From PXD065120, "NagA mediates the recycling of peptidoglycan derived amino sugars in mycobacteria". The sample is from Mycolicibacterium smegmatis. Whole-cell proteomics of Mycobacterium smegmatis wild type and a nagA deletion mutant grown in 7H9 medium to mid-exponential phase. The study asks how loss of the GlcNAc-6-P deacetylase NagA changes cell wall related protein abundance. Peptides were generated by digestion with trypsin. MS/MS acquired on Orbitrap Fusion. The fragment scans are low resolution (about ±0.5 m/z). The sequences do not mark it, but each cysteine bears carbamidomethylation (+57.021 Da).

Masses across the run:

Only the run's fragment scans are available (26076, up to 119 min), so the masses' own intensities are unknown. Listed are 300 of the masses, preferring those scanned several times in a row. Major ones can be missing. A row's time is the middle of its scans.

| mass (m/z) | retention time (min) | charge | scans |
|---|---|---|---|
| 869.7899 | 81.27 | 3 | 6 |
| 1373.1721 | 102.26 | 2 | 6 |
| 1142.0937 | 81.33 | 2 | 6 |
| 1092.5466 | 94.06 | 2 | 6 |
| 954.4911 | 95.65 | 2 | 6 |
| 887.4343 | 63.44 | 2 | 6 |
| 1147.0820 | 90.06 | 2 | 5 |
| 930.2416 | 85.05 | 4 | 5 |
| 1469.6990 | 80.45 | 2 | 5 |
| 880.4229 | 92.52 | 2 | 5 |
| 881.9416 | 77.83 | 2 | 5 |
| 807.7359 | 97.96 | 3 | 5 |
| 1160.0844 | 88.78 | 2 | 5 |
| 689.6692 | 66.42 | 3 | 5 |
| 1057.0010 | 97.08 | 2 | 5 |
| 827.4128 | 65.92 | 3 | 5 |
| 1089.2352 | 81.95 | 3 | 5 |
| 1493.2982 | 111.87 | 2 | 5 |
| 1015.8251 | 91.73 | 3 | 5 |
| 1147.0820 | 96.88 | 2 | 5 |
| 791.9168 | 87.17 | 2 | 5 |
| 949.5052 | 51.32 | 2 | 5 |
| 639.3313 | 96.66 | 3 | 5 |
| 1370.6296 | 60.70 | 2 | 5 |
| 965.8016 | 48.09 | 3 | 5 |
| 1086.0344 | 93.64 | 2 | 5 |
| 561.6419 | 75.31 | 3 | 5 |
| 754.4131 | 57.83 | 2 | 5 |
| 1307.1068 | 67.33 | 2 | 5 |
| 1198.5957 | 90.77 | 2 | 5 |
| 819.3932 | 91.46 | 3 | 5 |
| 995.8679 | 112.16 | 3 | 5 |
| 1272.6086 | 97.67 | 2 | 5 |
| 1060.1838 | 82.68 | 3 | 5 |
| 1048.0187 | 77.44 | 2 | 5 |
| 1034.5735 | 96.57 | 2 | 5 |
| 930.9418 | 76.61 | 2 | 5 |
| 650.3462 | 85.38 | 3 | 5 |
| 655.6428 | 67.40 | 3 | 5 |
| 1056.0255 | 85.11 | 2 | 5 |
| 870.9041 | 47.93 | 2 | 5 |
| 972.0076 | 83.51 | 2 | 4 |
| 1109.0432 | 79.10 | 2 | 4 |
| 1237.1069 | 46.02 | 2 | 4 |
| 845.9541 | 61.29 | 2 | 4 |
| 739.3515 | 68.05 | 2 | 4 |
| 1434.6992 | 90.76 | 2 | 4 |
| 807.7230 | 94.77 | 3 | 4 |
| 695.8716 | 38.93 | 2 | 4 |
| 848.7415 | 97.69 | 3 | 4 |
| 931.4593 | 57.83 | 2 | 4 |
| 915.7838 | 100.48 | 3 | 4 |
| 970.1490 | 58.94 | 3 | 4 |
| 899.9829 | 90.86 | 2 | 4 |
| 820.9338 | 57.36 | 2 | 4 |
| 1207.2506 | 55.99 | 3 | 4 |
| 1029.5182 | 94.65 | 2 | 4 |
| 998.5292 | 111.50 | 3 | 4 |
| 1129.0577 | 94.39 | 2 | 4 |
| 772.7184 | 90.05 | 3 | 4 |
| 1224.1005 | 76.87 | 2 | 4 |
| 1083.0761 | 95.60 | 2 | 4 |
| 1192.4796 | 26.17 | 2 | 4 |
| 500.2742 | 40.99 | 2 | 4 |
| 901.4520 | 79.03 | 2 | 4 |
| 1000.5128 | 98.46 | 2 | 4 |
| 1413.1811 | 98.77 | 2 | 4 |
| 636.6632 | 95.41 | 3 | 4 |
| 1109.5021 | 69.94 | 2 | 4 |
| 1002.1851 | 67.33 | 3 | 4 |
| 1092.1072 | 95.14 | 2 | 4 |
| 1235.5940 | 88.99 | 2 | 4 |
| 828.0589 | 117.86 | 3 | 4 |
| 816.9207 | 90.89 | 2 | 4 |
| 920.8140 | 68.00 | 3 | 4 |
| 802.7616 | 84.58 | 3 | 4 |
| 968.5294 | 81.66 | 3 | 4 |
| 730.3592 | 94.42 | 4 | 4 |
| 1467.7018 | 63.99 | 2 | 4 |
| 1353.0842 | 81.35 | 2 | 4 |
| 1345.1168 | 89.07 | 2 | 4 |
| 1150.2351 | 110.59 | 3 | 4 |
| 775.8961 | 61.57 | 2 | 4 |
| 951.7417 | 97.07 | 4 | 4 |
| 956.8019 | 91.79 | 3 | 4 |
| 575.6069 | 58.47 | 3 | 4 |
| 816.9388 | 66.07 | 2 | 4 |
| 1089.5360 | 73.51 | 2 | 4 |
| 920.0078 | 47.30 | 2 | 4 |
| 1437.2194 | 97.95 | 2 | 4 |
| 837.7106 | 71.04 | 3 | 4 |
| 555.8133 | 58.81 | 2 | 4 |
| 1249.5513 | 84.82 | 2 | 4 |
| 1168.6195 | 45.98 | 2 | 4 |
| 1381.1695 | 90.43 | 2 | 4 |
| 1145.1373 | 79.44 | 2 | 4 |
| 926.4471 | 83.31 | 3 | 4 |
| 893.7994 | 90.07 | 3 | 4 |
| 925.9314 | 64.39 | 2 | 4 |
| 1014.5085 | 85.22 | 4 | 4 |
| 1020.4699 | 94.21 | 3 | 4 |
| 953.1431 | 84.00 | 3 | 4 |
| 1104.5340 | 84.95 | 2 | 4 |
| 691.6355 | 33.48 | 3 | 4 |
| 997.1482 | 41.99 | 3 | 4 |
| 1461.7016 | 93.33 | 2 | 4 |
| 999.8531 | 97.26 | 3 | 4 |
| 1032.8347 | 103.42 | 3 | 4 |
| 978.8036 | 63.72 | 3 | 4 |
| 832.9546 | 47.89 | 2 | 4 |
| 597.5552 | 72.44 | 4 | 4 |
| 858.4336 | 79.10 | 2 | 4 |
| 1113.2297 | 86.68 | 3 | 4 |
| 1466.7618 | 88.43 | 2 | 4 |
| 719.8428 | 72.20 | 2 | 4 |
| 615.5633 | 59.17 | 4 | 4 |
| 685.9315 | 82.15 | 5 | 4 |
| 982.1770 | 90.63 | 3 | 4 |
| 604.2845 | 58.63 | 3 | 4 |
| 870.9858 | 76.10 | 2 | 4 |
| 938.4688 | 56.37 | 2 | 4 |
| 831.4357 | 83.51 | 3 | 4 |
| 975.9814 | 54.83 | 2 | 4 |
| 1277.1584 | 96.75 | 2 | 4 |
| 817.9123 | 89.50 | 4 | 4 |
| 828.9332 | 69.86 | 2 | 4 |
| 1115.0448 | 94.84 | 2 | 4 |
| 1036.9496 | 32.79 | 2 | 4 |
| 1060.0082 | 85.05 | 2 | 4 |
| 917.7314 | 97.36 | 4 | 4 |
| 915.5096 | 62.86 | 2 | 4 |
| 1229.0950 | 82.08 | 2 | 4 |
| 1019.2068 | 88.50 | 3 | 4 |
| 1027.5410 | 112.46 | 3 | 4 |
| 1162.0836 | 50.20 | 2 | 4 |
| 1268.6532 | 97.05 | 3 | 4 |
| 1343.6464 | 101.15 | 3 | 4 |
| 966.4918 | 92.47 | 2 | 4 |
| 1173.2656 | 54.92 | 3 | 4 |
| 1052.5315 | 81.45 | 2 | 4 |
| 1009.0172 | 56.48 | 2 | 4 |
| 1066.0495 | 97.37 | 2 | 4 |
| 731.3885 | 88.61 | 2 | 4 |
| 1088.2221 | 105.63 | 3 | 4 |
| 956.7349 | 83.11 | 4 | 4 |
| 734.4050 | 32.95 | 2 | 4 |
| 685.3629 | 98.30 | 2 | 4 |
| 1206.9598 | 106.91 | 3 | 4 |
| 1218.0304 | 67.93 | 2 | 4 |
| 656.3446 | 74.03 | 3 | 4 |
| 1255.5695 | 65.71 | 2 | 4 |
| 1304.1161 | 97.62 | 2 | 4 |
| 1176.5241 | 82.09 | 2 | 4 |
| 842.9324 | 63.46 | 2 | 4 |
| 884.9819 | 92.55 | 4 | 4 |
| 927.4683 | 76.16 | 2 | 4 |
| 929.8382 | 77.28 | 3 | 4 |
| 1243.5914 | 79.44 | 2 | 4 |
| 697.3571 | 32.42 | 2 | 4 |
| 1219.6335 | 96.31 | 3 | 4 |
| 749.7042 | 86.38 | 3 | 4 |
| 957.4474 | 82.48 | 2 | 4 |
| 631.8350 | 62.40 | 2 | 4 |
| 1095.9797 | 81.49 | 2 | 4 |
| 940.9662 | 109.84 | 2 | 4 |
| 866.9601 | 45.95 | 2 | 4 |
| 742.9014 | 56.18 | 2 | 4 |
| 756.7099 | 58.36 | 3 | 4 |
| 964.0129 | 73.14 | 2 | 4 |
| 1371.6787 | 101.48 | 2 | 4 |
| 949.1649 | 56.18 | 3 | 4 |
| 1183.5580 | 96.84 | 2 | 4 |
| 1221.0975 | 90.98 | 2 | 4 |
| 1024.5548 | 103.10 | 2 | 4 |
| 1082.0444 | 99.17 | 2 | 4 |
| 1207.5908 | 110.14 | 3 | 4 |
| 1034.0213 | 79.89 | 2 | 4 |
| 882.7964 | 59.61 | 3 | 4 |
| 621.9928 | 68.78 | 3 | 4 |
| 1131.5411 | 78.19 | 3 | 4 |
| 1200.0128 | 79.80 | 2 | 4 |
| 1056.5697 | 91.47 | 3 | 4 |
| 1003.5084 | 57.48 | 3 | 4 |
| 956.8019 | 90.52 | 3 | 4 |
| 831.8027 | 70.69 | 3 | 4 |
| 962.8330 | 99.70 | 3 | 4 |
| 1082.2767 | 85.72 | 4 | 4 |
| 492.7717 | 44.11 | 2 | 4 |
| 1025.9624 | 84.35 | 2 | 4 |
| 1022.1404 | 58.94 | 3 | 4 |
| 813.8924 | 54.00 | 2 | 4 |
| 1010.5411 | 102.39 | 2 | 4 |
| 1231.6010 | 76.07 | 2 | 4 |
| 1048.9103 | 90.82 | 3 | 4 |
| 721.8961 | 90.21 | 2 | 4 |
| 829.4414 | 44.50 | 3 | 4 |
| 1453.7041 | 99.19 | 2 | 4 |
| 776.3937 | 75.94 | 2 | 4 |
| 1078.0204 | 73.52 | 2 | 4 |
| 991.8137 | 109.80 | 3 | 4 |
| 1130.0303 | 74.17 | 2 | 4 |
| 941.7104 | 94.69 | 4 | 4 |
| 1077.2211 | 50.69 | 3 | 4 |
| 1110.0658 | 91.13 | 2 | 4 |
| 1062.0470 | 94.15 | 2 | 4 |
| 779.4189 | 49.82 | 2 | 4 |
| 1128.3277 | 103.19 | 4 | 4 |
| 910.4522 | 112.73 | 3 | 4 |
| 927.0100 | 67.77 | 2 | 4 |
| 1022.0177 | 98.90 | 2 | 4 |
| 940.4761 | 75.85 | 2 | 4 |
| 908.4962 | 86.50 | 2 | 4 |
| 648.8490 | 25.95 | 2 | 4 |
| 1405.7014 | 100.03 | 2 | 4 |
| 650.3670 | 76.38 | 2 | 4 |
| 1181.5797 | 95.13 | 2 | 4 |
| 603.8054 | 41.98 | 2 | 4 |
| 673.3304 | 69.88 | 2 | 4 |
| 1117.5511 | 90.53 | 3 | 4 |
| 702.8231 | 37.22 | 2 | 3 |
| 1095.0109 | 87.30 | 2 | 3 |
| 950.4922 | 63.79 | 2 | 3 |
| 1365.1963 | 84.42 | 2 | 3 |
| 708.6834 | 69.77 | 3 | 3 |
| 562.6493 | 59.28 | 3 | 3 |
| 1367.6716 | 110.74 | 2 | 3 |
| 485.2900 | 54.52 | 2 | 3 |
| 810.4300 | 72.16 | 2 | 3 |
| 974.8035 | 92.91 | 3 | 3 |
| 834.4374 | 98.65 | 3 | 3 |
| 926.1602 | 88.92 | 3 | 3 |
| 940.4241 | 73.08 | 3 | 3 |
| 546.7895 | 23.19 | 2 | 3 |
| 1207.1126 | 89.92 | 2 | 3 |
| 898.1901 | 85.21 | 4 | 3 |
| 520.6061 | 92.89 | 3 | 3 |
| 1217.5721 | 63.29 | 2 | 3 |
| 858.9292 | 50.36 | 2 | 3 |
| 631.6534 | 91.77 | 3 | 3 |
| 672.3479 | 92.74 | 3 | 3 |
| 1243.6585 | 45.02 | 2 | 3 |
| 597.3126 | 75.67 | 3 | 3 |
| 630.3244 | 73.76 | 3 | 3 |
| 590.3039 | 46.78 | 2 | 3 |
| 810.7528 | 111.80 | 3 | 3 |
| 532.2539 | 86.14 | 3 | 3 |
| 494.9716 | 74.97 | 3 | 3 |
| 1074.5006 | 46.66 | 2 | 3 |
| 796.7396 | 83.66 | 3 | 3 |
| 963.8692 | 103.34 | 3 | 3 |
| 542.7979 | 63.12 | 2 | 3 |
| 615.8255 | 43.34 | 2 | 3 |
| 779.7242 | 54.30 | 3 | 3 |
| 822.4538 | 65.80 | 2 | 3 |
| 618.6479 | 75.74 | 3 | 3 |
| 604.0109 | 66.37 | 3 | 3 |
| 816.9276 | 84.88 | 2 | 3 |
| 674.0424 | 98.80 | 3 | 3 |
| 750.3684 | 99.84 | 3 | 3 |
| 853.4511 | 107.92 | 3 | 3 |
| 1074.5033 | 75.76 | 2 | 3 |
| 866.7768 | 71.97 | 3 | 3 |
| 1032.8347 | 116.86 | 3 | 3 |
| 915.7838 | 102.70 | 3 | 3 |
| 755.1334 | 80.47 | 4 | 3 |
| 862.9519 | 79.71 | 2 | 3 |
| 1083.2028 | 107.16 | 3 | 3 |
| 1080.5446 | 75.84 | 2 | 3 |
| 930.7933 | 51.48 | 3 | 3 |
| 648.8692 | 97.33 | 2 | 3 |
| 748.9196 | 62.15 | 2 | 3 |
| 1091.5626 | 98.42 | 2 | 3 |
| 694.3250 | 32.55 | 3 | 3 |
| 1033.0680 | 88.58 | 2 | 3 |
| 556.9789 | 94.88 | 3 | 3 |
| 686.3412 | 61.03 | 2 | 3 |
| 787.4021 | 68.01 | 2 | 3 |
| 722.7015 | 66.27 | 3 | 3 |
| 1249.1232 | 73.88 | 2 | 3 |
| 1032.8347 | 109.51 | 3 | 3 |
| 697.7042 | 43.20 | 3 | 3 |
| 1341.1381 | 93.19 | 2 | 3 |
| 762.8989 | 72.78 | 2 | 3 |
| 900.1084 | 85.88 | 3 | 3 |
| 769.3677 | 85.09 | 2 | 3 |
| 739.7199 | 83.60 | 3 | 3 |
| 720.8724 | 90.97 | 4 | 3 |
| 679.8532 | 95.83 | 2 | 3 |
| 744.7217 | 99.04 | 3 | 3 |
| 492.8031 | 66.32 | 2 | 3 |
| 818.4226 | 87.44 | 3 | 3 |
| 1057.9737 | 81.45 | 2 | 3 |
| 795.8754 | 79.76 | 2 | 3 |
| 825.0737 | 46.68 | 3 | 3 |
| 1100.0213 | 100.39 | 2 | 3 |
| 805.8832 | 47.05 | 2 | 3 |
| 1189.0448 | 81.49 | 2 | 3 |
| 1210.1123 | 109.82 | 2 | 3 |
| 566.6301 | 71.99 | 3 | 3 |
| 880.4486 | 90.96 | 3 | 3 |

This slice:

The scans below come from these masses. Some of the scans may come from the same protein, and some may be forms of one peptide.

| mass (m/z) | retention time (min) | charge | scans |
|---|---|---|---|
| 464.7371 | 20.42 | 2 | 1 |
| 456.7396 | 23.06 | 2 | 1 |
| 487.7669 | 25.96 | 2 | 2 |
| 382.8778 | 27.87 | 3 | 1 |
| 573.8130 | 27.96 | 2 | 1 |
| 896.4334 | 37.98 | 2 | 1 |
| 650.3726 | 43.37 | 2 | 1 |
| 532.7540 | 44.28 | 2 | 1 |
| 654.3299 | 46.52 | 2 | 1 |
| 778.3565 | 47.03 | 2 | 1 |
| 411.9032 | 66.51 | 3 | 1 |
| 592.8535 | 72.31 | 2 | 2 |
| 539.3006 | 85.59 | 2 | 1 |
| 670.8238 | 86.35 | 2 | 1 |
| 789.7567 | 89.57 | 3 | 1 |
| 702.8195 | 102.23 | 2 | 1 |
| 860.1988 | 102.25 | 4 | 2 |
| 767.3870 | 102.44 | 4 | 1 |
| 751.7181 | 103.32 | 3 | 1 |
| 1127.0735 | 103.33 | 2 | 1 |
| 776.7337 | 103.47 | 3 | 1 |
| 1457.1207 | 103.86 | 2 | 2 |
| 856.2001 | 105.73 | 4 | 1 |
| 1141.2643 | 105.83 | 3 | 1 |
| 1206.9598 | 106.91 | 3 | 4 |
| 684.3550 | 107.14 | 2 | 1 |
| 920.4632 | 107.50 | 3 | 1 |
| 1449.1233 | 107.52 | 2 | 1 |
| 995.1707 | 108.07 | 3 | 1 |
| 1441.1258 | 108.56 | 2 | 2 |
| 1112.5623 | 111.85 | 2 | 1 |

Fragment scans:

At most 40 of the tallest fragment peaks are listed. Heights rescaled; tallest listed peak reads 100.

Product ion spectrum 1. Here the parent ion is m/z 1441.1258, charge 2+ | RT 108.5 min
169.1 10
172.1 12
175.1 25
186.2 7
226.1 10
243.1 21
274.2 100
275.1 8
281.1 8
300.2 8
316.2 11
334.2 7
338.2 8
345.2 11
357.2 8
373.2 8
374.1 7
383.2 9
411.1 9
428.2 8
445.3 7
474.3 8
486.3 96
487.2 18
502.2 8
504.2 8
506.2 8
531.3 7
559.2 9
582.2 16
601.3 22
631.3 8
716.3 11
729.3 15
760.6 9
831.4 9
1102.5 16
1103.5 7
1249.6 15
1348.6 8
Candidate: GNAMGPAFWEEMPDVFGTLDDDPDVR
P(correct): 0.90
Annotation: 274.2 -> y2, 486.3 -> y4, 175.1 -> y1, 601.3 -> y5, 243.1 -> b3, 487.2 -> y4 isotope, 582.2 -> b7-NH3, 1102.5 -> y10, 729.3 -> b8-NH3, 1249.6 -> y11, 172.1 -> b2, 716.3 -> y6, 226.1 -> b3-NH3, 831.4 -> y7, 1348.6 -> y12, 357.2 -> b4-NH3, 1103.5 -> y10 isotope, 374.1 -> b4

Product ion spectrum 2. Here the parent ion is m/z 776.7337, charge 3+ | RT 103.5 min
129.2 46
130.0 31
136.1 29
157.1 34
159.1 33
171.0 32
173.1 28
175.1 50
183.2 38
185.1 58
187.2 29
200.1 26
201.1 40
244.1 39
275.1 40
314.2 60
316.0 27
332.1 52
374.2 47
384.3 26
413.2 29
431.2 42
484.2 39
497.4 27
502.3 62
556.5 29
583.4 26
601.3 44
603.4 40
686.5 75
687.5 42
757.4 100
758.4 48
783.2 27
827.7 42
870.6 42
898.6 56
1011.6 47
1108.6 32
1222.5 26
Candidate: DDTVAVIGCGGVGDAAIAGAALVGAK
P(correct): 0.90
Annotation: 757.4 -> y9, 686.5 -> y8, 502.3 -> b5, 332.1 -> b3, 758.4 -> y9 isotope, 374.2 -> y4, 129.2 -> y1-H2O, 601.3 -> b6 or b13 2+, 687.5 -> y8 isotope, 431.2 -> b4, 870.6 -> y10, 275.1 -> y3, 484.2 -> b5-H2O, 413.2 -> b4-H2O, 583.4 -> b6-H2O, 200.1 -> y2-H2O

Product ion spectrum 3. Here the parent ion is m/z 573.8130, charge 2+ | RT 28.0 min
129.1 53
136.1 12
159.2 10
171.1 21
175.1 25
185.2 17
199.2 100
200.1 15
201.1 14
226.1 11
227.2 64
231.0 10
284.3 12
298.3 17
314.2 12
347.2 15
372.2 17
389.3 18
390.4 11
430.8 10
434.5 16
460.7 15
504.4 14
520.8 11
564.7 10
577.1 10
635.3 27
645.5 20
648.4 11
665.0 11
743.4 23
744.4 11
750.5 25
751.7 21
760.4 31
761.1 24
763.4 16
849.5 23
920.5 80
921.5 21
Candidate: IIAVDMDNKK
P(correct): 0.99
Annotation: 199.2 -> a2, 920.5 -> y8, 227.2 -> b2, 129.1 -> y1-H2O, 635.3 -> y5, 750.5 -> y6, 849.5 -> y7, 921.5 -> y8 isotope, 389.3 -> y3, 372.2 -> y3-NH3, 298.3 -> b3, 460.7 -> y8 2+, 504.4 -> y4

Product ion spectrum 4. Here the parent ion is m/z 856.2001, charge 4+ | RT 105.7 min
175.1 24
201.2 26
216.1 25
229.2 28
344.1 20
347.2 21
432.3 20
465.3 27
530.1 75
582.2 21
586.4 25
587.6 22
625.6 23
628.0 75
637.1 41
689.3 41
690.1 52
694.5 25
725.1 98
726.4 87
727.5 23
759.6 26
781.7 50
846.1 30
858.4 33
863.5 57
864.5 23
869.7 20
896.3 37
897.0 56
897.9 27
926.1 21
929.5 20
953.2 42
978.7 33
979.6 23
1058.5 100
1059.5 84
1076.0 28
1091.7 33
Candidate: VEAARPYAAEITNMLTELAGASALDHPLLVER
P(correct): 0.99
Annotation: 1058.5 -> b10, 725.1 -> y14 2+, 726.4 -> y6, 1059.5 -> b10 isotope, 530.1 -> b10 2+, 863.5 -> y7, 781.7 -> y15 2+, 953.2 -> y18 2+, 689.3 -> y13 2+, 637.1 -> b12 2+, 896.3 -> y17 2+, 1091.7 -> y9, 978.7 -> y8, 858.4 -> b8, 846.1 -> y16 2+, 1076.0 -> y20 2+, 229.2 -> b2, 465.3 -> b9 2+, 201.2 -> a2, 759.6 -> b14 2+, 586.4 -> b11 2+, 175.1 -> y1, 625.6 -> y11 2+, 979.6 -> y8 isotope, 864.5 -> y7 isotope, 727.5 -> y6 isotope, 582.2 -> y10 2+, 929.5 -> b9, 432.3 -> y7 2+

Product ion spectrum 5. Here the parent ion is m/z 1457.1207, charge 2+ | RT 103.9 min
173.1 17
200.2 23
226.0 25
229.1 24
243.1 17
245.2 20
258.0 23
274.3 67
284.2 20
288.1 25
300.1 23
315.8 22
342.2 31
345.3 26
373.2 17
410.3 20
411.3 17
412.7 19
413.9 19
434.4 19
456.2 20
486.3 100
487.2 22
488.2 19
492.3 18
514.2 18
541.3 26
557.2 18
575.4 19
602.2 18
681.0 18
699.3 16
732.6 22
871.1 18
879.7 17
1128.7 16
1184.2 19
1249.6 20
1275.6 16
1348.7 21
Against scan 1, the neutral mass is about 31.99 Da heavier. Shared peaks include scan 1's b3, y2, y4, y11 and y12.
Candidate: GNAM[+15.9949]GPAFWEEM[+15.9949]PDVFGTLDDDPDVR
P(correct): 0.60
Other possibilities: something else 0.40
Annotation: 486.3 -> y4, 274.3 -> y2, 226.0 -> b3-NH3, 487.2 -> y4 isotope, 732.6 -> y13 2+, 1348.7 -> y12, 1249.6 -> y11, 243.1 -> b3, 373.2 -> b4-NH3, 699.3 -> y6-NH3

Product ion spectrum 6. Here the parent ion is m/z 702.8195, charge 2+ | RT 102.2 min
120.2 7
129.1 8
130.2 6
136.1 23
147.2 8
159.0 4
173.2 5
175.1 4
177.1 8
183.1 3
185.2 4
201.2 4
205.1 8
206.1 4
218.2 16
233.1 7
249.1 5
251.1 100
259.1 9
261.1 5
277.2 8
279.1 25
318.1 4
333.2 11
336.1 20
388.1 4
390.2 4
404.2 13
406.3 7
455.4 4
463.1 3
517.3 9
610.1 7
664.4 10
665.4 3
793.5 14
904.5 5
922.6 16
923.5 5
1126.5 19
Candidate: DYGFEEFLADAK
P(correct): 0.99
Annotation: 251.1 -> a2, 279.1 -> b2, 136.1 -> imm. Y, 336.1 -> b3, 1126.5 -> y10, 922.6 -> y8, 218.2 -> y2, 793.5 -> y7, 404.2 -> y4, 333.2 -> y3, 664.4 -> y6, 517.3 -> y5, 147.2 -> y1, 129.1 -> y1-H2O, 120.2 -> imm. F, 923.5 -> y8 isotope, 261.1 -> b2-H2O, 904.5 -> y8-H2O, 201.2 -> y2-NH3, 318.1 -> b3-H2O, 665.4 -> y6 isotope

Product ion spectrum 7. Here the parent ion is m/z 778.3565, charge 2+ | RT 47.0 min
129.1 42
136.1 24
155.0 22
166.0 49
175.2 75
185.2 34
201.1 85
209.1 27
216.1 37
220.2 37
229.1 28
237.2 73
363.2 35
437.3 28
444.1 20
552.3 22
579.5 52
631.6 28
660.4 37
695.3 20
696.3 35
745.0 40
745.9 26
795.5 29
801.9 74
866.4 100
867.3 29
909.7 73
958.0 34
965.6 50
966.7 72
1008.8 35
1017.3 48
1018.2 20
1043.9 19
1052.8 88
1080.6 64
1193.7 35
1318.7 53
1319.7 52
Candidate: TNM[+15.9949]LDVANEDYVR
P(correct): 0.99
Annotation: 866.4 -> y7, 175.2 -> y1, 1080.6 -> y9, 965.6 -> y8, 216.1 -> b2, 1193.7 -> y10, 363.2 -> b3, 867.3 -> y7 isotope, 795.5 -> y6, 437.3 -> y3, 136.1 -> imm. Y, 552.3 -> y4

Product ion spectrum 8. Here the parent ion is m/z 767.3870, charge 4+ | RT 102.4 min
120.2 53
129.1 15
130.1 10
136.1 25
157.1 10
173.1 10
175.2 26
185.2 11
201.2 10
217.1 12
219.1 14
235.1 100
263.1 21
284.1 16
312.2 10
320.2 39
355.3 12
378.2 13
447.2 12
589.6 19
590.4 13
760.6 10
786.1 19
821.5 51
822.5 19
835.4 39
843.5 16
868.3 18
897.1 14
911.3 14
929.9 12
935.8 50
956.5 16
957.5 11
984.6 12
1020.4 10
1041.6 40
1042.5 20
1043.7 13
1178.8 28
Candidate: DFDSVFTTDRPIIFAYHGYPWLIHR
P(correct): 0.99
Annotation: 235.1 -> a2, 120.2 -> imm. F, 821.5 -> y6, 935.8 -> y23 3+, 1041.6 -> y8, 835.4 -> y20 3+, 1178.8 -> y19 2+ or y9, 175.2 -> y1, 136.1 -> imm. Y, 263.1 -> b2, 1042.5 -> y8 isotope, 786.1 -> y19 3+, 822.5 -> y6 isotope, 868.3 -> y21 3+, 378.2 -> b3, 447.2 -> b4-H2O, 984.6 -> y7, 1020.4 -> y16 2+, 312.2 -> y2

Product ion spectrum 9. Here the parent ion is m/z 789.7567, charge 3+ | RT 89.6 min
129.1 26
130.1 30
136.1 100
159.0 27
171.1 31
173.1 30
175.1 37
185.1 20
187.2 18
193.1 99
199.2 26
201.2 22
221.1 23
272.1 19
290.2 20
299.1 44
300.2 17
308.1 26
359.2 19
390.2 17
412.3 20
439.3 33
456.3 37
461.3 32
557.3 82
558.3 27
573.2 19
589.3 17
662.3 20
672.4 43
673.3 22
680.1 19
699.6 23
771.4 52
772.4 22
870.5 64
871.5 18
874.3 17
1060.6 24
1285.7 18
Candidate: LGQLLSEDKWDLVVVDTPPSR
P(correct): 0.99
Annotation: 557.3 -> y5, 870.5 -> y8, 771.4 -> y7, 299.1 -> b3, 672.4 -> y6, 175.1 -> y1, 456.3 -> y4, 439.3 -> y4-NH3, 171.1 -> b2, 558.3 -> y5 isotope, 159.0 -> imm. W, 772.4 -> y7 isotope, 673.3 -> y6 isotope, 412.3 -> b4, 359.2 -> y3, 1285.7 -> b11, 871.5 -> y8 isotope

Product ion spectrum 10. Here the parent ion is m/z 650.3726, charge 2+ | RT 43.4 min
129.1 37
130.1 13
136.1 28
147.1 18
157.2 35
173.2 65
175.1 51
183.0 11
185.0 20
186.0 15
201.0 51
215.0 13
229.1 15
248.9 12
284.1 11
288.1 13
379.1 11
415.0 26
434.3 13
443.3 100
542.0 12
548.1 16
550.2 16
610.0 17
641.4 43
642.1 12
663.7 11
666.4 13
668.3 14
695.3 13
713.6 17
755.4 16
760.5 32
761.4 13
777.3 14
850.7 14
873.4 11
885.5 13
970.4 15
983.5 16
Candidate: AGGLKLVTQAGER
P(correct): 0.70
Other possibilities: SLVDLSGSRPLR 0.15; something else 0.15
Different peptides fit this precursor.
Annotation for the first candidate: 175.1 -> y1, 641.4 -> precursor-H2O 2+, 129.1 -> b2, 157.2 -> y1-H2O, 760.5 -> y7, 983.5 -> y9-H2O, 761.4 -> y7 isotope, 873.4 -> y8

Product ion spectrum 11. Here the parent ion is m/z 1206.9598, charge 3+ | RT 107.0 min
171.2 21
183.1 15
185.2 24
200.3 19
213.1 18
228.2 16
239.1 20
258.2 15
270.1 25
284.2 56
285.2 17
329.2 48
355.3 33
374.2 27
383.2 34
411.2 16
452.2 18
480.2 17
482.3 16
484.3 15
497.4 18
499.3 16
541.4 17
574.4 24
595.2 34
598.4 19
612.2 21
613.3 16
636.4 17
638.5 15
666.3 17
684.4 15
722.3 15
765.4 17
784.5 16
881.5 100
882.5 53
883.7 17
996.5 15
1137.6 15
Candidate: IGLVNDVYDDAEASLAAAHATAAEIAANPPLTVAGVK
P(correct): 0.90
Annotation: 881.5 -> y9, 284.2 -> b3, 882.5 -> y9 isotope, 595.2 -> b6-NH3, 383.2 -> b4, 355.3 -> a4, 374.2 -> y4, 574.4 -> y6, 171.2 -> b2, 612.2 -> b6, 497.4 -> b5, 480.2 -> b5-NH3, 784.5 -> y8, 228.2 -> y2-H2O, 1137.6 -> y12

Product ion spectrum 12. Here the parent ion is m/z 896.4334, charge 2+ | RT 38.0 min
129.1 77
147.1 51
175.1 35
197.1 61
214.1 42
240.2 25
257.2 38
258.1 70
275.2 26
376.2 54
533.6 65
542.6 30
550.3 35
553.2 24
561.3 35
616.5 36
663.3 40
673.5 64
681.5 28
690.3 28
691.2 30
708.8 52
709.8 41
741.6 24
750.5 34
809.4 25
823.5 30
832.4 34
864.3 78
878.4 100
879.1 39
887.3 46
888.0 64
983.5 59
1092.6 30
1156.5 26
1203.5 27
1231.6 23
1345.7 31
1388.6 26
Candidate: GRPHLCFDTFNATQK
P(correct): 0.99
Annotation: 129.1 -> y1-H2O, 258.1 -> y2-NH3, 197.1 -> b2-NH3, 983.5 -> b8, 376.2 -> y3, 147.1 -> y1, 887.3 -> precursor-H2O 2+, 214.1 -> b2, 257.2 -> y2-H2O, 616.5 -> y10 2+ or b10 2+, 561.3 -> y5 or b5, 1345.7 -> b11, 823.5 -> b14 2+, 690.3 -> y6-H2O, 1203.5 -> a10, 1388.6 -> a12, 275.2 -> y2, 809.4 -> y7, 741.6 -> y12 2+, 1231.6 -> y10 or b10

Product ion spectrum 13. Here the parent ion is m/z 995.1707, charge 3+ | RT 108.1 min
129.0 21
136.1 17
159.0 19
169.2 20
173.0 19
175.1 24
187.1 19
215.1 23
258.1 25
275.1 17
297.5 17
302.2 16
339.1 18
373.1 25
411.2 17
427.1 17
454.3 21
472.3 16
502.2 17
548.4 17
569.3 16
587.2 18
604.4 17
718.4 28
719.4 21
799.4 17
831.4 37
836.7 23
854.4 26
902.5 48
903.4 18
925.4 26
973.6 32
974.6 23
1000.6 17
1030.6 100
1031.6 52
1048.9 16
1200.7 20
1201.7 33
Candidate: VDADADPAVAGLLGCGVMAGIGAAINTGAVTR
P(correct): 0.90
Annotation: 1030.6 -> y11, 1031.6 -> y11 isotope, 902.5 -> y9, 831.4 -> y8, 973.6 -> y10, 718.4 -> y7, 854.4 -> b9, 925.4 -> b10, 258.1 -> a3 or y2-H2O, 373.1 -> a4, 175.1 -> y1, 974.6 -> y10 isotope, 215.1 -> b2, 1200.7 -> y13, 187.1 -> a2, 903.4 -> y9 isotope, 587.2 -> b6, 604.4 -> y6, 548.4 -> b12 2+, 569.3 -> b6-H2O, 472.3 -> b5

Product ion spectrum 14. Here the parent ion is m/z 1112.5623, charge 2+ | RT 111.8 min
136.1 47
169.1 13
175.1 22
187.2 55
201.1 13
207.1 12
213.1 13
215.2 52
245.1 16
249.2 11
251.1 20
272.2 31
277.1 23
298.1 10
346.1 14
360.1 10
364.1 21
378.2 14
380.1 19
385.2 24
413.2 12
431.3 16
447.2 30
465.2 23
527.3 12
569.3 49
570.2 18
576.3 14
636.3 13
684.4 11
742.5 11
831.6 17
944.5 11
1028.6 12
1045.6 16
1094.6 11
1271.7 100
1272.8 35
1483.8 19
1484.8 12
Candidate: TLYSFEPDPETLFDALLPR
P(correct): 0.99
Annotation: 1271.7 -> y11, 187.2 -> a2, 215.2 -> b2, 569.3 -> y5, 136.1 -> imm. Y, 1272.8 -> y11 isotope, 272.2 -> y2, 447.2 -> b4-H2O, 385.2 -> y3, 465.2 -> b4, 175.1 -> y1, 1483.8 -> y13, 570.2 -> y5 isotope, 831.6 -> y7, 1045.6 -> y9, 378.2 -> b3, 636.3 -> y11 2+, 1028.6 -> y9-NH3, 1484.8 -> y13 isotope, 944.5 -> y8, 684.4 -> y6, 742.5 -> y13 2+, 360.1 -> b3-H2O

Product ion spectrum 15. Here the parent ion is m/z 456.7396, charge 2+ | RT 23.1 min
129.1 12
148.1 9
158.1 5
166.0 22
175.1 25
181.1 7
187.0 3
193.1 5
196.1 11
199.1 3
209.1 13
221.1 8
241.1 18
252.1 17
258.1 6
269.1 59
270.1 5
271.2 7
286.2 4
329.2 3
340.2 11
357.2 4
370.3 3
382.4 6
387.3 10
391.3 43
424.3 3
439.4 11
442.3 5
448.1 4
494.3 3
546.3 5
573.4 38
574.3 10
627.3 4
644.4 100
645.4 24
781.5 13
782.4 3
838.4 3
Candidate: MHAGEVLR
P(correct): 0.99
Annotation: 644.4 -> y6, 269.1 -> b2, 391.3 -> y7 2+, 573.4 -> y5, 175.1 -> y1, 645.4 -> y6 isotope, 241.1 -> a2, 252.1 -> b2-NH3, 781.5 -> y7, 340.2 -> b3, 574.3 -> y5 isotope, 387.3 -> y3, 271.2 -> y2-NH3, 158.1 -> y1-NH3, 627.3 -> y6-NH3, 782.4 -> y7 isotope, 199.1 -> b4 2+, 370.3 -> y3-NH3

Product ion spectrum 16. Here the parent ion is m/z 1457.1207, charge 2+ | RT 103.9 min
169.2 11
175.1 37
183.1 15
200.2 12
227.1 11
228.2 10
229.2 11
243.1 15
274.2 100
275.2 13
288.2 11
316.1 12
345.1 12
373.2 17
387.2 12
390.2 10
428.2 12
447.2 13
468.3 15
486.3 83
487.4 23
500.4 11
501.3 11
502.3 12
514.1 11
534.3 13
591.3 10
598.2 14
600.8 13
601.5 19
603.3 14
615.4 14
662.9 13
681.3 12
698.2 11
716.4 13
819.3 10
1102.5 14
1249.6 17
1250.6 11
Against scan 1, this peptide measures about 31.99 Da heavier. Shared peaks include scan 1's b3, y1, y2, y4, y6, y10 and y11.
Candidate: GNAM[+15.9949]GPAFWEEM[+15.9949]PDVFGTLDDDPDVR
P(correct): 0.90
Annotation: 274.2 -> y2, 486.3 -> y4, 175.1 -> y1, 487.4 -> y4 isotope, 1249.6 -> y11, 373.2 -> b4-NH3, 243.1 -> b3, 468.3 -> y4-H2O, 598.2 -> b7-NH3, 1102.5 -> y10, 447.2 -> b5, 716.4 -> y6, 698.2 -> y6-H2O, 1250.6 -> y11 isotope, 390.2 -> b4

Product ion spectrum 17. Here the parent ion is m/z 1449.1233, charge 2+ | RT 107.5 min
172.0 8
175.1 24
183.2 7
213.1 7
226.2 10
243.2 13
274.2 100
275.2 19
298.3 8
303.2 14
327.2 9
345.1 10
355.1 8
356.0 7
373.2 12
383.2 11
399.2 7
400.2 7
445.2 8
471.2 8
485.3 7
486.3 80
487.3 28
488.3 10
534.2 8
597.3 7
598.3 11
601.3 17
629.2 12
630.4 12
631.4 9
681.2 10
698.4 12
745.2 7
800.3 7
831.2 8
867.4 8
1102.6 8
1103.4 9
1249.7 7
Against scan 16, this peptide measures about 15.99 Da lighter. The peaks in common include that scan's b3, y1, y2, y4, y10 and y11.
Candidate: GNAM[+15.9949]GPAFWEEMPDVFGTLDDDPDVR
P(correct): 0.65
Other possibilities: GNAMGPAFWEEM[+15.9949]PDVFGTLDDDPDVR 0.20
Same sequence; the site is what is uncertain.
Annotation for the first candidate: 274.2 -> y2, 486.3 -> y4, 487.3 -> y4 isotope, 175.1 -> y1, 601.3 -> y5, 243.2 -> b3, 373.2 -> b4-NH3, 698.4 -> y6-H2O, 598.3 -> b7-NH3, 226.2 -> b3-NH3, 1102.6 -> y10, 831.2 -> y7, 172.0 -> b2, 1249.7 -> y11, 745.2 -> b8-NH3, 597.3 -> b7-H2O

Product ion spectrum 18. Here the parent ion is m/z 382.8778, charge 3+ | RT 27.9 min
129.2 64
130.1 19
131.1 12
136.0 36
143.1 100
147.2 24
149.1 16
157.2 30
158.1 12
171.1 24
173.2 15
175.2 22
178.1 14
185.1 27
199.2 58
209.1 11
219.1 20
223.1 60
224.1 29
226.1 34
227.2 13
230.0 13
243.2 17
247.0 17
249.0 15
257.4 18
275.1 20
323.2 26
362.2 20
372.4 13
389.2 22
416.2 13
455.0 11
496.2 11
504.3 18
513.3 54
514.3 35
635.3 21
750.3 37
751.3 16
The same neutral mass as scan 3, in a different charge state and at about the same time. Shared peaks include that scan's y3, y4, y5 and y6.
Candidate: IIAVDMDNKK
P(correct): 0.99
Annotation: 199.2 -> a2, 750.3 -> y6, 147.2 -> y1, 389.2 -> y3, 635.3 -> y5, 275.1 -> y2, 504.3 -> y4, 751.3 -> y6 isotope, 416.2 -> y7-H2O 2+, 209.1 -> b2-H2O

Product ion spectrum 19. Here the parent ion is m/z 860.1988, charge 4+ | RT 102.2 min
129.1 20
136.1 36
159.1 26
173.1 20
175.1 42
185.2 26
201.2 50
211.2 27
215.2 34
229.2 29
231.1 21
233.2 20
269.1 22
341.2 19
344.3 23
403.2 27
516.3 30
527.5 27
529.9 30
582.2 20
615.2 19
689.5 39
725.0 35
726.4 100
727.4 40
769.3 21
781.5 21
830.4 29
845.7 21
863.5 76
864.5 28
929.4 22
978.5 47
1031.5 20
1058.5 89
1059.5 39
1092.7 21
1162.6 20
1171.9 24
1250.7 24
Against scan 4, this peptide measures about 15.99 Da heavier. Recurring here: scan 4's b10 2+, y1, y6, y7, y8, y13 2+, y14 2+ and y15 2+.
Candidate: VEAARPYAAEITNM[+15.9949]LTELAGASALDHPLLVER
P(correct): 0.99
Annotation: 726.4 -> y6, 1058.5 -> b10, 863.5 -> y7, 201.2 -> a2, 978.5 -> y8, 175.1 -> y1, 727.4 -> y6 isotope, 689.5 -> y13 2+, 1059.5 -> b10 isotope, 136.1 -> imm. Y, 725.0 -> y14 2+, 529.9 -> b10 2+, 516.3 -> y4, 229.2 -> b2, 830.4 -> a8, 864.5 -> y7 isotope, 403.2 -> y3, 211.2 -> b2-H2O, 929.4 -> b9, 781.5 -> y15 2+, 1162.6 -> y10, 1031.5 -> b19 2+

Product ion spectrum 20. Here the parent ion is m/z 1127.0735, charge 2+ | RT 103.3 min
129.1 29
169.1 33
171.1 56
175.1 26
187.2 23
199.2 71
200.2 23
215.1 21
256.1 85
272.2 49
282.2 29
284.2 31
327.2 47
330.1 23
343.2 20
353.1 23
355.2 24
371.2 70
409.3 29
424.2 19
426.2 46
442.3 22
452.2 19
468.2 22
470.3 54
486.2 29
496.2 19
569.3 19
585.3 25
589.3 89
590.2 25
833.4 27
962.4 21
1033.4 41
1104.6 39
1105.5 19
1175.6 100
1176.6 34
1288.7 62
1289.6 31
Candidate: VVGVDVDPALIAAAEEDYPGPR
P(correct): 0.99
Annotation: 1175.6 -> y11, 589.3 -> y5, 256.1 -> b3, 199.2 -> b2, 1288.7 -> y12, 171.1 -> a2, 470.3 -> b5, 272.2 -> y2, 327.2 -> a4, 426.2 -> y4, 1033.4 -> y9, 1104.6 -> y10, 1176.6 -> y11 isotope, 1289.6 -> y12 isotope, 409.3 -> y4-NH3, 833.4 -> y7, 175.1 -> y1, 590.2 -> y5 isotope, 355.2 -> b4, 442.3 -> a5, 962.4 -> y8, 452.2 -> b5-H2O, 1105.5 -> y10 isotope, 569.3 -> b6

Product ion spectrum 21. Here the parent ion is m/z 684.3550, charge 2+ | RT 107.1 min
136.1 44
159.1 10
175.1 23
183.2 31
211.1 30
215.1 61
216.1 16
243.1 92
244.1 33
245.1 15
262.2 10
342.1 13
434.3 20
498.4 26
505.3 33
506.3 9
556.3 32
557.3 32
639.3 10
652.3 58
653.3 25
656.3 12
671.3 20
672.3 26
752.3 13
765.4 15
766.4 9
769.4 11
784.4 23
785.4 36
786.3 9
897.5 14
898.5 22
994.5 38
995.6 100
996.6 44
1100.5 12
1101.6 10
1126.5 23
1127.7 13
Candidate: LEMPLIDFFSR
P(correct): 0.99
Annotation: 243.1 -> b2, 215.1 -> a2, 994.5 -> y8, 556.3 -> y4, 784.4 -> y6, 175.1 -> y1, 671.3 -> y5, 897.5 -> y7, 262.2 -> y2

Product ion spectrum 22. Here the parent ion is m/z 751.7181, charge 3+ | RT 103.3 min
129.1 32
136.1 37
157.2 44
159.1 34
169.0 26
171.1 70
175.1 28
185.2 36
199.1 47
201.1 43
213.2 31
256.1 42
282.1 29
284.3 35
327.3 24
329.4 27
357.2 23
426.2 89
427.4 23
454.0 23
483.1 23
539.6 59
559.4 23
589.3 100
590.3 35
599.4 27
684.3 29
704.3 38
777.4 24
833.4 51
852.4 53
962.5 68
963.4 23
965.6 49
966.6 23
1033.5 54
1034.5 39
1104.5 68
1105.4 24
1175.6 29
Same neutral mass as scan 20, in a different charge state and at about the same time. Recurring here: that scan's y1, y4, y5, y7, y8, y9, y10 and y11.
Candidate: VVGVDVDPALIAAAEEDYPGPR
P(correct): 0.99
Annotation: 589.3 -> y5, 426.2 -> y4, 171.1 -> a2, 962.5 -> y8, 1104.5 -> y10, 539.6 -> b11 2+, 1033.5 -> y9, 852.4 -> b9, 833.4 -> y7, 965.6 -> b10, 199.1 -> b2, 157.2 -> y1-H2O, 256.1 -> b3, 1034.5 -> y9 isotope, 704.3 -> y6, 136.1 -> imm. Y, 590.3 -> y5 isotope, 1175.6 -> y11, 684.3 -> b7, 175.1 -> y1, 329.4 -> y3, 1105.4 -> y10 isotope, 327.3 -> a4, 966.6 -> b10 isotope, 963.4 -> y8 isotope

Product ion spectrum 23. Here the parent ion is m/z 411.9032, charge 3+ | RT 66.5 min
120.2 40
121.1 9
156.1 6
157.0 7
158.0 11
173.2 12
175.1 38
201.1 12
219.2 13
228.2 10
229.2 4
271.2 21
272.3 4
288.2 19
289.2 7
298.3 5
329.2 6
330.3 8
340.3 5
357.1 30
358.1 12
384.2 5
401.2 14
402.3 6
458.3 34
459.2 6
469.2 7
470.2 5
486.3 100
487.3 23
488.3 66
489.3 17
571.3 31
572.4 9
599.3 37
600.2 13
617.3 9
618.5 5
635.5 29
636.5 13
Candidate: RAEELFSLLR
P(correct): 0.99
Annotation: 486.3 -> b4, 488.3 -> y4, 120.2 -> imm. F, 175.1 -> y1, 599.3 -> b5, 458.3 -> a4, 357.1 -> b3, 635.5 -> y5, 487.3 -> b4 isotope, 271.2 -> y2-NH3, 288.2 -> y2, 489.3 -> y4 isotope, 401.2 -> y3, 600.2 -> b5 isotope, 636.5 -> y5 isotope, 201.1 -> y3 2+, 228.2 -> b2, 157.0 -> y1-H2O, 469.2 -> b4-NH3, 329.2 -> a3, 384.2 -> y3-NH3

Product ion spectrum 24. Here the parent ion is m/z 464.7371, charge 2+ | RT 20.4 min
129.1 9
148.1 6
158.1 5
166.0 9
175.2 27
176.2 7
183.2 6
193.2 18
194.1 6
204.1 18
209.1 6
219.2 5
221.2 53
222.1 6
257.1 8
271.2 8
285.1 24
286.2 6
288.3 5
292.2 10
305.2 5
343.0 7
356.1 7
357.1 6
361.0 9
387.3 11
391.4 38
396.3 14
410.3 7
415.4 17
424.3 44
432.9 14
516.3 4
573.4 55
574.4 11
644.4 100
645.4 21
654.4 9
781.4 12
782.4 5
Compared with scan 15, this peptide measures about 16.00 Da heavier. Recurring here: that scan's y1, y3, y5, y6, y7 and y7 2+. Shifted by that mass: scan 15's b2 to 285.1, b3 to 356.1.
Candidate: M[+15.9949]HAGEVLR
P(correct): 0.99
Annotation: 644.4 -> y6, 573.4 -> y5, 391.4 -> y7 2+, 175.2 -> y1, 285.1 -> b2, 645.4 -> y6 isotope, 781.4 -> y7, 387.3 -> y3, 574.4 -> y5 isotope, 271.2 -> y2-NH3, 257.1 -> a2, 356.1 -> b3, 158.1 -> y1-NH3, 782.4 -> y7 isotope, 288.3 -> y2, 516.3 -> y4

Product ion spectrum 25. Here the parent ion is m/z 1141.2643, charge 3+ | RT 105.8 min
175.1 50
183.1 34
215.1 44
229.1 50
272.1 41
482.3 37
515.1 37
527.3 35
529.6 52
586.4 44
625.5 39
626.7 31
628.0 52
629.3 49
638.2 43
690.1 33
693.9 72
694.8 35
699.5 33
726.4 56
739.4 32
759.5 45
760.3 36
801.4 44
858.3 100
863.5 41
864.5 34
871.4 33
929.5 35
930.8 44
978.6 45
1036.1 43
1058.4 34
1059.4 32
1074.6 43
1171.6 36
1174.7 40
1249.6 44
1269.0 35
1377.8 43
Same neutral mass as scan 4, at another charge and at about the same time. The peaks in common include scan 4's b9, b11 2+, b14 2+, y1, y6, y7, y8 and y11 2+.
Candidate: VEAARPYAAEITNMLTELAGASALDHPLLVER
P(correct): 0.99
Annotation: 693.9 -> b13 2+, 726.4 -> y6, 229.1 -> b2, 175.1 -> y1, 629.3 -> y5, 978.6 -> y8, 759.5 -> b14 2+, 586.4 -> b11 2+, 1249.6 -> y11, 930.8 -> b17 2+, 1377.8 -> y13, 272.1 -> a3, 863.5 -> y7, 625.5 -> y11 2+, 1171.6 -> b11, 527.3 -> b5, 929.5 -> b9

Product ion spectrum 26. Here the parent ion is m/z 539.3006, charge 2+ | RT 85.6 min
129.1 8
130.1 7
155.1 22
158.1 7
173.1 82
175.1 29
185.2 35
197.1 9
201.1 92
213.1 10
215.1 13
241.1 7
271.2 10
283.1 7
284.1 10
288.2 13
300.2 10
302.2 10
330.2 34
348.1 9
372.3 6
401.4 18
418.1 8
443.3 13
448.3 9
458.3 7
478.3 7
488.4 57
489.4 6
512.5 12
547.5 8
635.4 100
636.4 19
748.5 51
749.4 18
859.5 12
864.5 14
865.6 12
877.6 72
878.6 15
Compared with scan 23, the neutral mass is about 156.10 Da lighter. The peaks in common include scan 23's y1, y2, y3, y4 and y5. Shifted by that mass: that scan's b3 to 201.1 (b2 here), b4 to 330.2 (b3 here), b5 to 443.3 (b4 here).
Candidate: AEELFSLLR
P(correct): 0.99
Annotation: 635.4 -> y5, 201.1 -> b2, 173.1 -> a2, 877.6 -> y7, 488.4 -> y4, 748.5 -> y6, 330.2 -> b3, 175.1 -> y1, 636.4 -> y5 isotope, 749.4 -> y6 isotope, 401.4 -> y3, 878.6 -> y7 isotope, 288.2 -> y2, 443.3 -> b4, 859.5 -> y7-H2O, 271.2 -> y2-NH3, 302.2 -> a3, 158.1 -> y1-NH3, 489.4 -> y4 isotope

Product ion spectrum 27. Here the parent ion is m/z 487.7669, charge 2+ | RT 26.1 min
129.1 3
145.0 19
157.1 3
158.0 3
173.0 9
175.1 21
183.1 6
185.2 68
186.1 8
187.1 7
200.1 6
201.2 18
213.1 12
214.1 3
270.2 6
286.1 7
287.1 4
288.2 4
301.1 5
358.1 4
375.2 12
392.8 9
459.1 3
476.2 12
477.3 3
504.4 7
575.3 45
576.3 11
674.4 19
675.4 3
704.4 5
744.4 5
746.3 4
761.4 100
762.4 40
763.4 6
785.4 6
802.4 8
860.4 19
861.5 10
Candidate: TAQVAESLR
P(correct): 0.99
Annotation: 575.3 -> y5, 175.1 -> y1, 145.0 -> a2, 674.4 -> y6, 375.2 -> y3, 576.3 -> y5 isotope, 173.0 -> b2, 392.8 -> y7-H2O 2+, 802.4 -> y7, 504.4 -> y4, 785.4 -> y7-NH3, 270.2 -> y2-H2O, 301.1 -> b3, 288.2 -> y2, 358.1 -> y3-NH3, 675.4 -> y6 isotope, 157.1 -> y1-H2O

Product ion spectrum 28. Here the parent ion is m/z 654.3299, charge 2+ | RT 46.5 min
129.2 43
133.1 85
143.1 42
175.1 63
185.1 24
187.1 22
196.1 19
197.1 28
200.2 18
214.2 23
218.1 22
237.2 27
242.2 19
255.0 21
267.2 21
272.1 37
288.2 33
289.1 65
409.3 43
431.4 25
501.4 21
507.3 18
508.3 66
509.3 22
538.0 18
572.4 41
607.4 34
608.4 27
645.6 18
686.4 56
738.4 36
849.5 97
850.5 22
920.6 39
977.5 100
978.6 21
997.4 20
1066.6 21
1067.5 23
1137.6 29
Candidate: GLCGAYNANVLR
P(correct): 0.99
Annotation: 977.5 -> y9, 849.5 -> y7, 175.1 -> y1, 686.4 -> y6, 143.1 -> a2, 572.4 -> y5, 920.6 -> y8, 288.2 -> y2, 1137.6 -> y10, 850.5 -> y7 isotope, 978.6 -> y9 isotope, 501.4 -> y4, 645.6 -> precursor-H2O 2+

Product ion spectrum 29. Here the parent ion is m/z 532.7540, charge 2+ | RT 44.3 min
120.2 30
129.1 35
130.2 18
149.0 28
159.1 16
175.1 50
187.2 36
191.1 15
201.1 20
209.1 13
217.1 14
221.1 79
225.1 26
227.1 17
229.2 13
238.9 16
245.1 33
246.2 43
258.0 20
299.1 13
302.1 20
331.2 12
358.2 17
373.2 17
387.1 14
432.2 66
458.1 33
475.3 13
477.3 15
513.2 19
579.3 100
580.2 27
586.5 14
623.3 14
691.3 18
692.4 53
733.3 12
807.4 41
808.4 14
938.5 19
Candidate: AGEDLFGEAR
P(correct): 0.99
Annotation: 579.3 -> y5, 432.2 -> y4, 692.4 -> y6, 175.1 -> y1, 246.2 -> y2, 807.4 -> y7, 129.1 -> b2, 120.2 -> imm. F, 580.2 -> y5 isotope, 258.0 -> b3, 358.2 -> y3-NH3, 373.2 -> b4, 808.4 -> y7 isotope

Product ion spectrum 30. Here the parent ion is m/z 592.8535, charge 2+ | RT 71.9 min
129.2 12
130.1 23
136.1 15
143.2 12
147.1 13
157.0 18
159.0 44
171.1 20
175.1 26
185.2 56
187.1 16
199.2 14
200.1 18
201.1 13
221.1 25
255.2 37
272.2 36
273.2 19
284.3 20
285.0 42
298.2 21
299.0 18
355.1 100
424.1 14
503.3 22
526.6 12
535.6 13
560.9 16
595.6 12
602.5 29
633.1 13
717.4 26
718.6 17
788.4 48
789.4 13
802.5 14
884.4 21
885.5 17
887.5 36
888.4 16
Candidate: LAIVADVGSLAR
P(correct): 0.99
Annotation: 185.2 -> b2, 788.4 -> y8, 887.5 -> y9, 602.5 -> y6, 717.4 -> y7, 175.1 -> y1, 503.3 -> y5, 298.2 -> b3, 157.0 -> y1-H2O or a2, 888.4 -> y9 isotope, 789.4 -> y8 isotope

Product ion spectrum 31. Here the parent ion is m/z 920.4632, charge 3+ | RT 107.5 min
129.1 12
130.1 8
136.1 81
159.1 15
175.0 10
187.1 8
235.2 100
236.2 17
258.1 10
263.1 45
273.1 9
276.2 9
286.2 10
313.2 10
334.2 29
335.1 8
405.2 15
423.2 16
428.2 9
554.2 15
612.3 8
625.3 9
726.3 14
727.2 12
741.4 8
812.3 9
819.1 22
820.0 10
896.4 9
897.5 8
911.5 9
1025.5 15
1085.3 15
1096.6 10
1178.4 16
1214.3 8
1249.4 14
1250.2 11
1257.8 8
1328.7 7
Candidate: YVAAWNSAFLPSKDLAEAVTAMFEK
P(correct): 0.99
Annotation: 235.2 -> a2, 136.1 -> imm. Y, 263.1 -> b2, 334.2 -> b3, 819.1 -> y15 2+, 423.2 -> y3, 1178.4 -> y21 2+, 1025.5 -> y9, 1085.3 -> y20 2+, 554.2 -> y4, 159.1 -> imm. W, 405.2 -> b4, 726.3 -> y6, 1249.4 -> y23 2+, 129.1 -> y1-H2O, 258.1 -> y2-H2O, 1096.6 -> y10, 313.2 -> y5 2+, 625.3 -> y5, 276.2 -> y2, 896.4 -> y8

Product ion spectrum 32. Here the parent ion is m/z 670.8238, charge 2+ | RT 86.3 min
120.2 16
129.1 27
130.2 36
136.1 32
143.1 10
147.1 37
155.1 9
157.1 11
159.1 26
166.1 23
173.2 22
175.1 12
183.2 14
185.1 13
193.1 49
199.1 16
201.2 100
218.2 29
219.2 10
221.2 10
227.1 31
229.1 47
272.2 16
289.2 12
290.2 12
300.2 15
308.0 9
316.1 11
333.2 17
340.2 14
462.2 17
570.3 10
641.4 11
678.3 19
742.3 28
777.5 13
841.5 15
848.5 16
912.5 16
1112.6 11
Candidate: DLAEAVTAM[+15.9949]FEK
P(correct): 0.99
Annotation: 201.2 -> a2, 229.1 -> b2, 147.1 -> y1, 742.3 -> y6, 129.1 -> y1-H2O, 120.2 -> imm. F, 272.2 -> a3, 912.5 -> y8, 300.2 -> b3, 841.5 -> y7, 641.4 -> y5, 1112.6 -> y10, 570.3 -> y4

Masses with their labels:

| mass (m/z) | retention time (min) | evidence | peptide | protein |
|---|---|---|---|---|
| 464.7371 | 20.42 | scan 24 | M[+15.9949]HAGEVLR | adhE2 |
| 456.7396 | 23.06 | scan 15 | MHAGEVLR | adhE2 |
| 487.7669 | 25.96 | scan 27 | TAQVAESLR | Delta3,5-delta2,4-dienoyl-CoA isomerase (A0R5Y0) |
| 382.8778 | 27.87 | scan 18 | IIAVDMDNKK | adhE2 |
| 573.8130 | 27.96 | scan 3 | IIAVDMDNKK | adhE2 |
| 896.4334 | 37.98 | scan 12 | GRPHLCFDTFNATQK | adhE2 |
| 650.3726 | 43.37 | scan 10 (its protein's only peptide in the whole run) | AGGLKLVTQAGER (uncertain) | 2-dehydropantoate 2-reductase (A0QWF0), if the peptide is right (rests on one peptide) |
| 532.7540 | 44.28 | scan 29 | AGEDLFGEAR | SAM-dependent methyltransferase (A0QXU6) |
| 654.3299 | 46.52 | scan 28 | GLCGAYNANVLR | atpG |
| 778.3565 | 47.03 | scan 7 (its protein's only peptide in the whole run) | TNM[+15.9949]LDVANEDYVR | Binding-protein-dependent transport systems inner membrane component (I7G245) (rests on one peptide) |
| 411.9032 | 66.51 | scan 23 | RAEELFSLLR | atpG |
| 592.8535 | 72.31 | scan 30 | LAIVADVGSLAR | Delta3,5-delta2,4-dienoyl-CoA isomerase (A0R5Y0) |
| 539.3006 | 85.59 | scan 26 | AEELFSLLR | atpG |
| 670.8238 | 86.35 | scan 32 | DLAEAVTAM[+15.9949]FEK | Delta3,5-delta2,4-dienoyl-CoA isomerase (A0R5Y0) |
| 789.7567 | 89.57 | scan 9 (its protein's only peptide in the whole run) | LGQLLSEDKWDLVVVDTPPSR | Anion-transporting ATPase (I7GFH8) (rests on one peptide) |
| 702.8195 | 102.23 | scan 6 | DYGFEEFLADAK | SAM-dependent methyltransferase (A0QXU6) |
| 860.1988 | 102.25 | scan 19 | VEAARPYAAEITNM[+15.9949]LTELAGASALDHPLLVER | atpG |
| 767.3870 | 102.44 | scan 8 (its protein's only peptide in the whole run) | DFDSVFTTDRPIIFAYHGYPWLIHR | Probable phosphoketolase (I7GBR0) (rests on one peptide) |
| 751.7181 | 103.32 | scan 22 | VVGVDVDPALIAAAEEDYPGPR | SAM-dependent methyltransferase (A0QXU6) |
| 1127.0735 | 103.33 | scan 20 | VVGVDVDPALIAAAEEDYPGPR | SAM-dependent methyltransferase (A0QXU6) |
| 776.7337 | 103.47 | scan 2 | DDTVAVIGCGGVGDAAIAGAALVGAK | adhE2 |
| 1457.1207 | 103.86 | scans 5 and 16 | GNAM[+15.9949]GPAFWEEM[+15.9949]PDVFGTLDDDPDVR | Delta3,5-delta2,4-dienoyl-CoA isomerase (A0R5Y0) |
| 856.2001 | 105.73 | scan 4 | VEAARPYAAEITNMLTELAGASALDHPLLVER | atpG |
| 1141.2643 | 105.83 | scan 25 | VEAARPYAAEITNMLTELAGASALDHPLLVER | atpG |
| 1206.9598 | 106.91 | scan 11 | IGLVNDVYDDAEASLAAAHATAAEIAANPPLTVAGVK | Delta3,5-delta2,4-dienoyl-CoA isomerase (A0R5Y0) |
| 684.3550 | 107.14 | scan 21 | LEMPLIDFFSR | adhE2 |
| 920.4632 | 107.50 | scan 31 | YVAAWNSAFLPSKDLAEAVTAMFEK | Delta3,5-delta2,4-dienoyl-CoA isomerase (A0R5Y0) |
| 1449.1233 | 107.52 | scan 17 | GNAM[+15.9949]GPAFWEEMPDVFGTLDDDPDVR (site uncertain) | Delta3,5-delta2,4-dienoyl-CoA isomerase (A0R5Y0) |
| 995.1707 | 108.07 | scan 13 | VDADADPAVAGLLGCGVMAGIGAAINTGAVTR | adhE2 |
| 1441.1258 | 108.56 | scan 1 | GNAMGPAFWEEMPDVFGTLDDDPDVR | Delta3,5-delta2,4-dienoyl-CoA isomerase (A0R5Y0) |
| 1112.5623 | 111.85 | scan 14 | TLYSFEPDPETLFDALLPR | atpG |

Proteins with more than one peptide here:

- Scans 1, 11, 16, 17, 27, 30, 31 and 32: 6 peptides of Delta3,5-delta2,4-dienoyl-CoA isomerase (MSMEG_6353, A0R5Y0). These scans cover residues 27-52, 147-158, 186-222 and 230-263 of its 271 residues. Scan 5 may belong here too.
- Scans 2, 3, 12, 13, 15, 18, 21 and 24: 6 peptides of Zinc-dependent alcohol dehydrogenase AdhE2 (adhE2, I7GBX4). These scans cover residues 102-116, 148-205, 207-216, 287-297 and 349-356 of its 363 residues.
- Scans 4, 14, 19, 23, 25, 26 and 28: 5 peptides of ATP synthase gamma chain (atpG, A0R201). These scans cover residues 40-71, 87-108 and 220-238 of its 307 residues.
- Scans 6, 20, 22 and 29: 3 peptides of SAM-dependent methyltransferase (MSMEG_3430, A0QXU6). These scans cover residues 31-40, 73-94 and 158-169 of its 201 residues.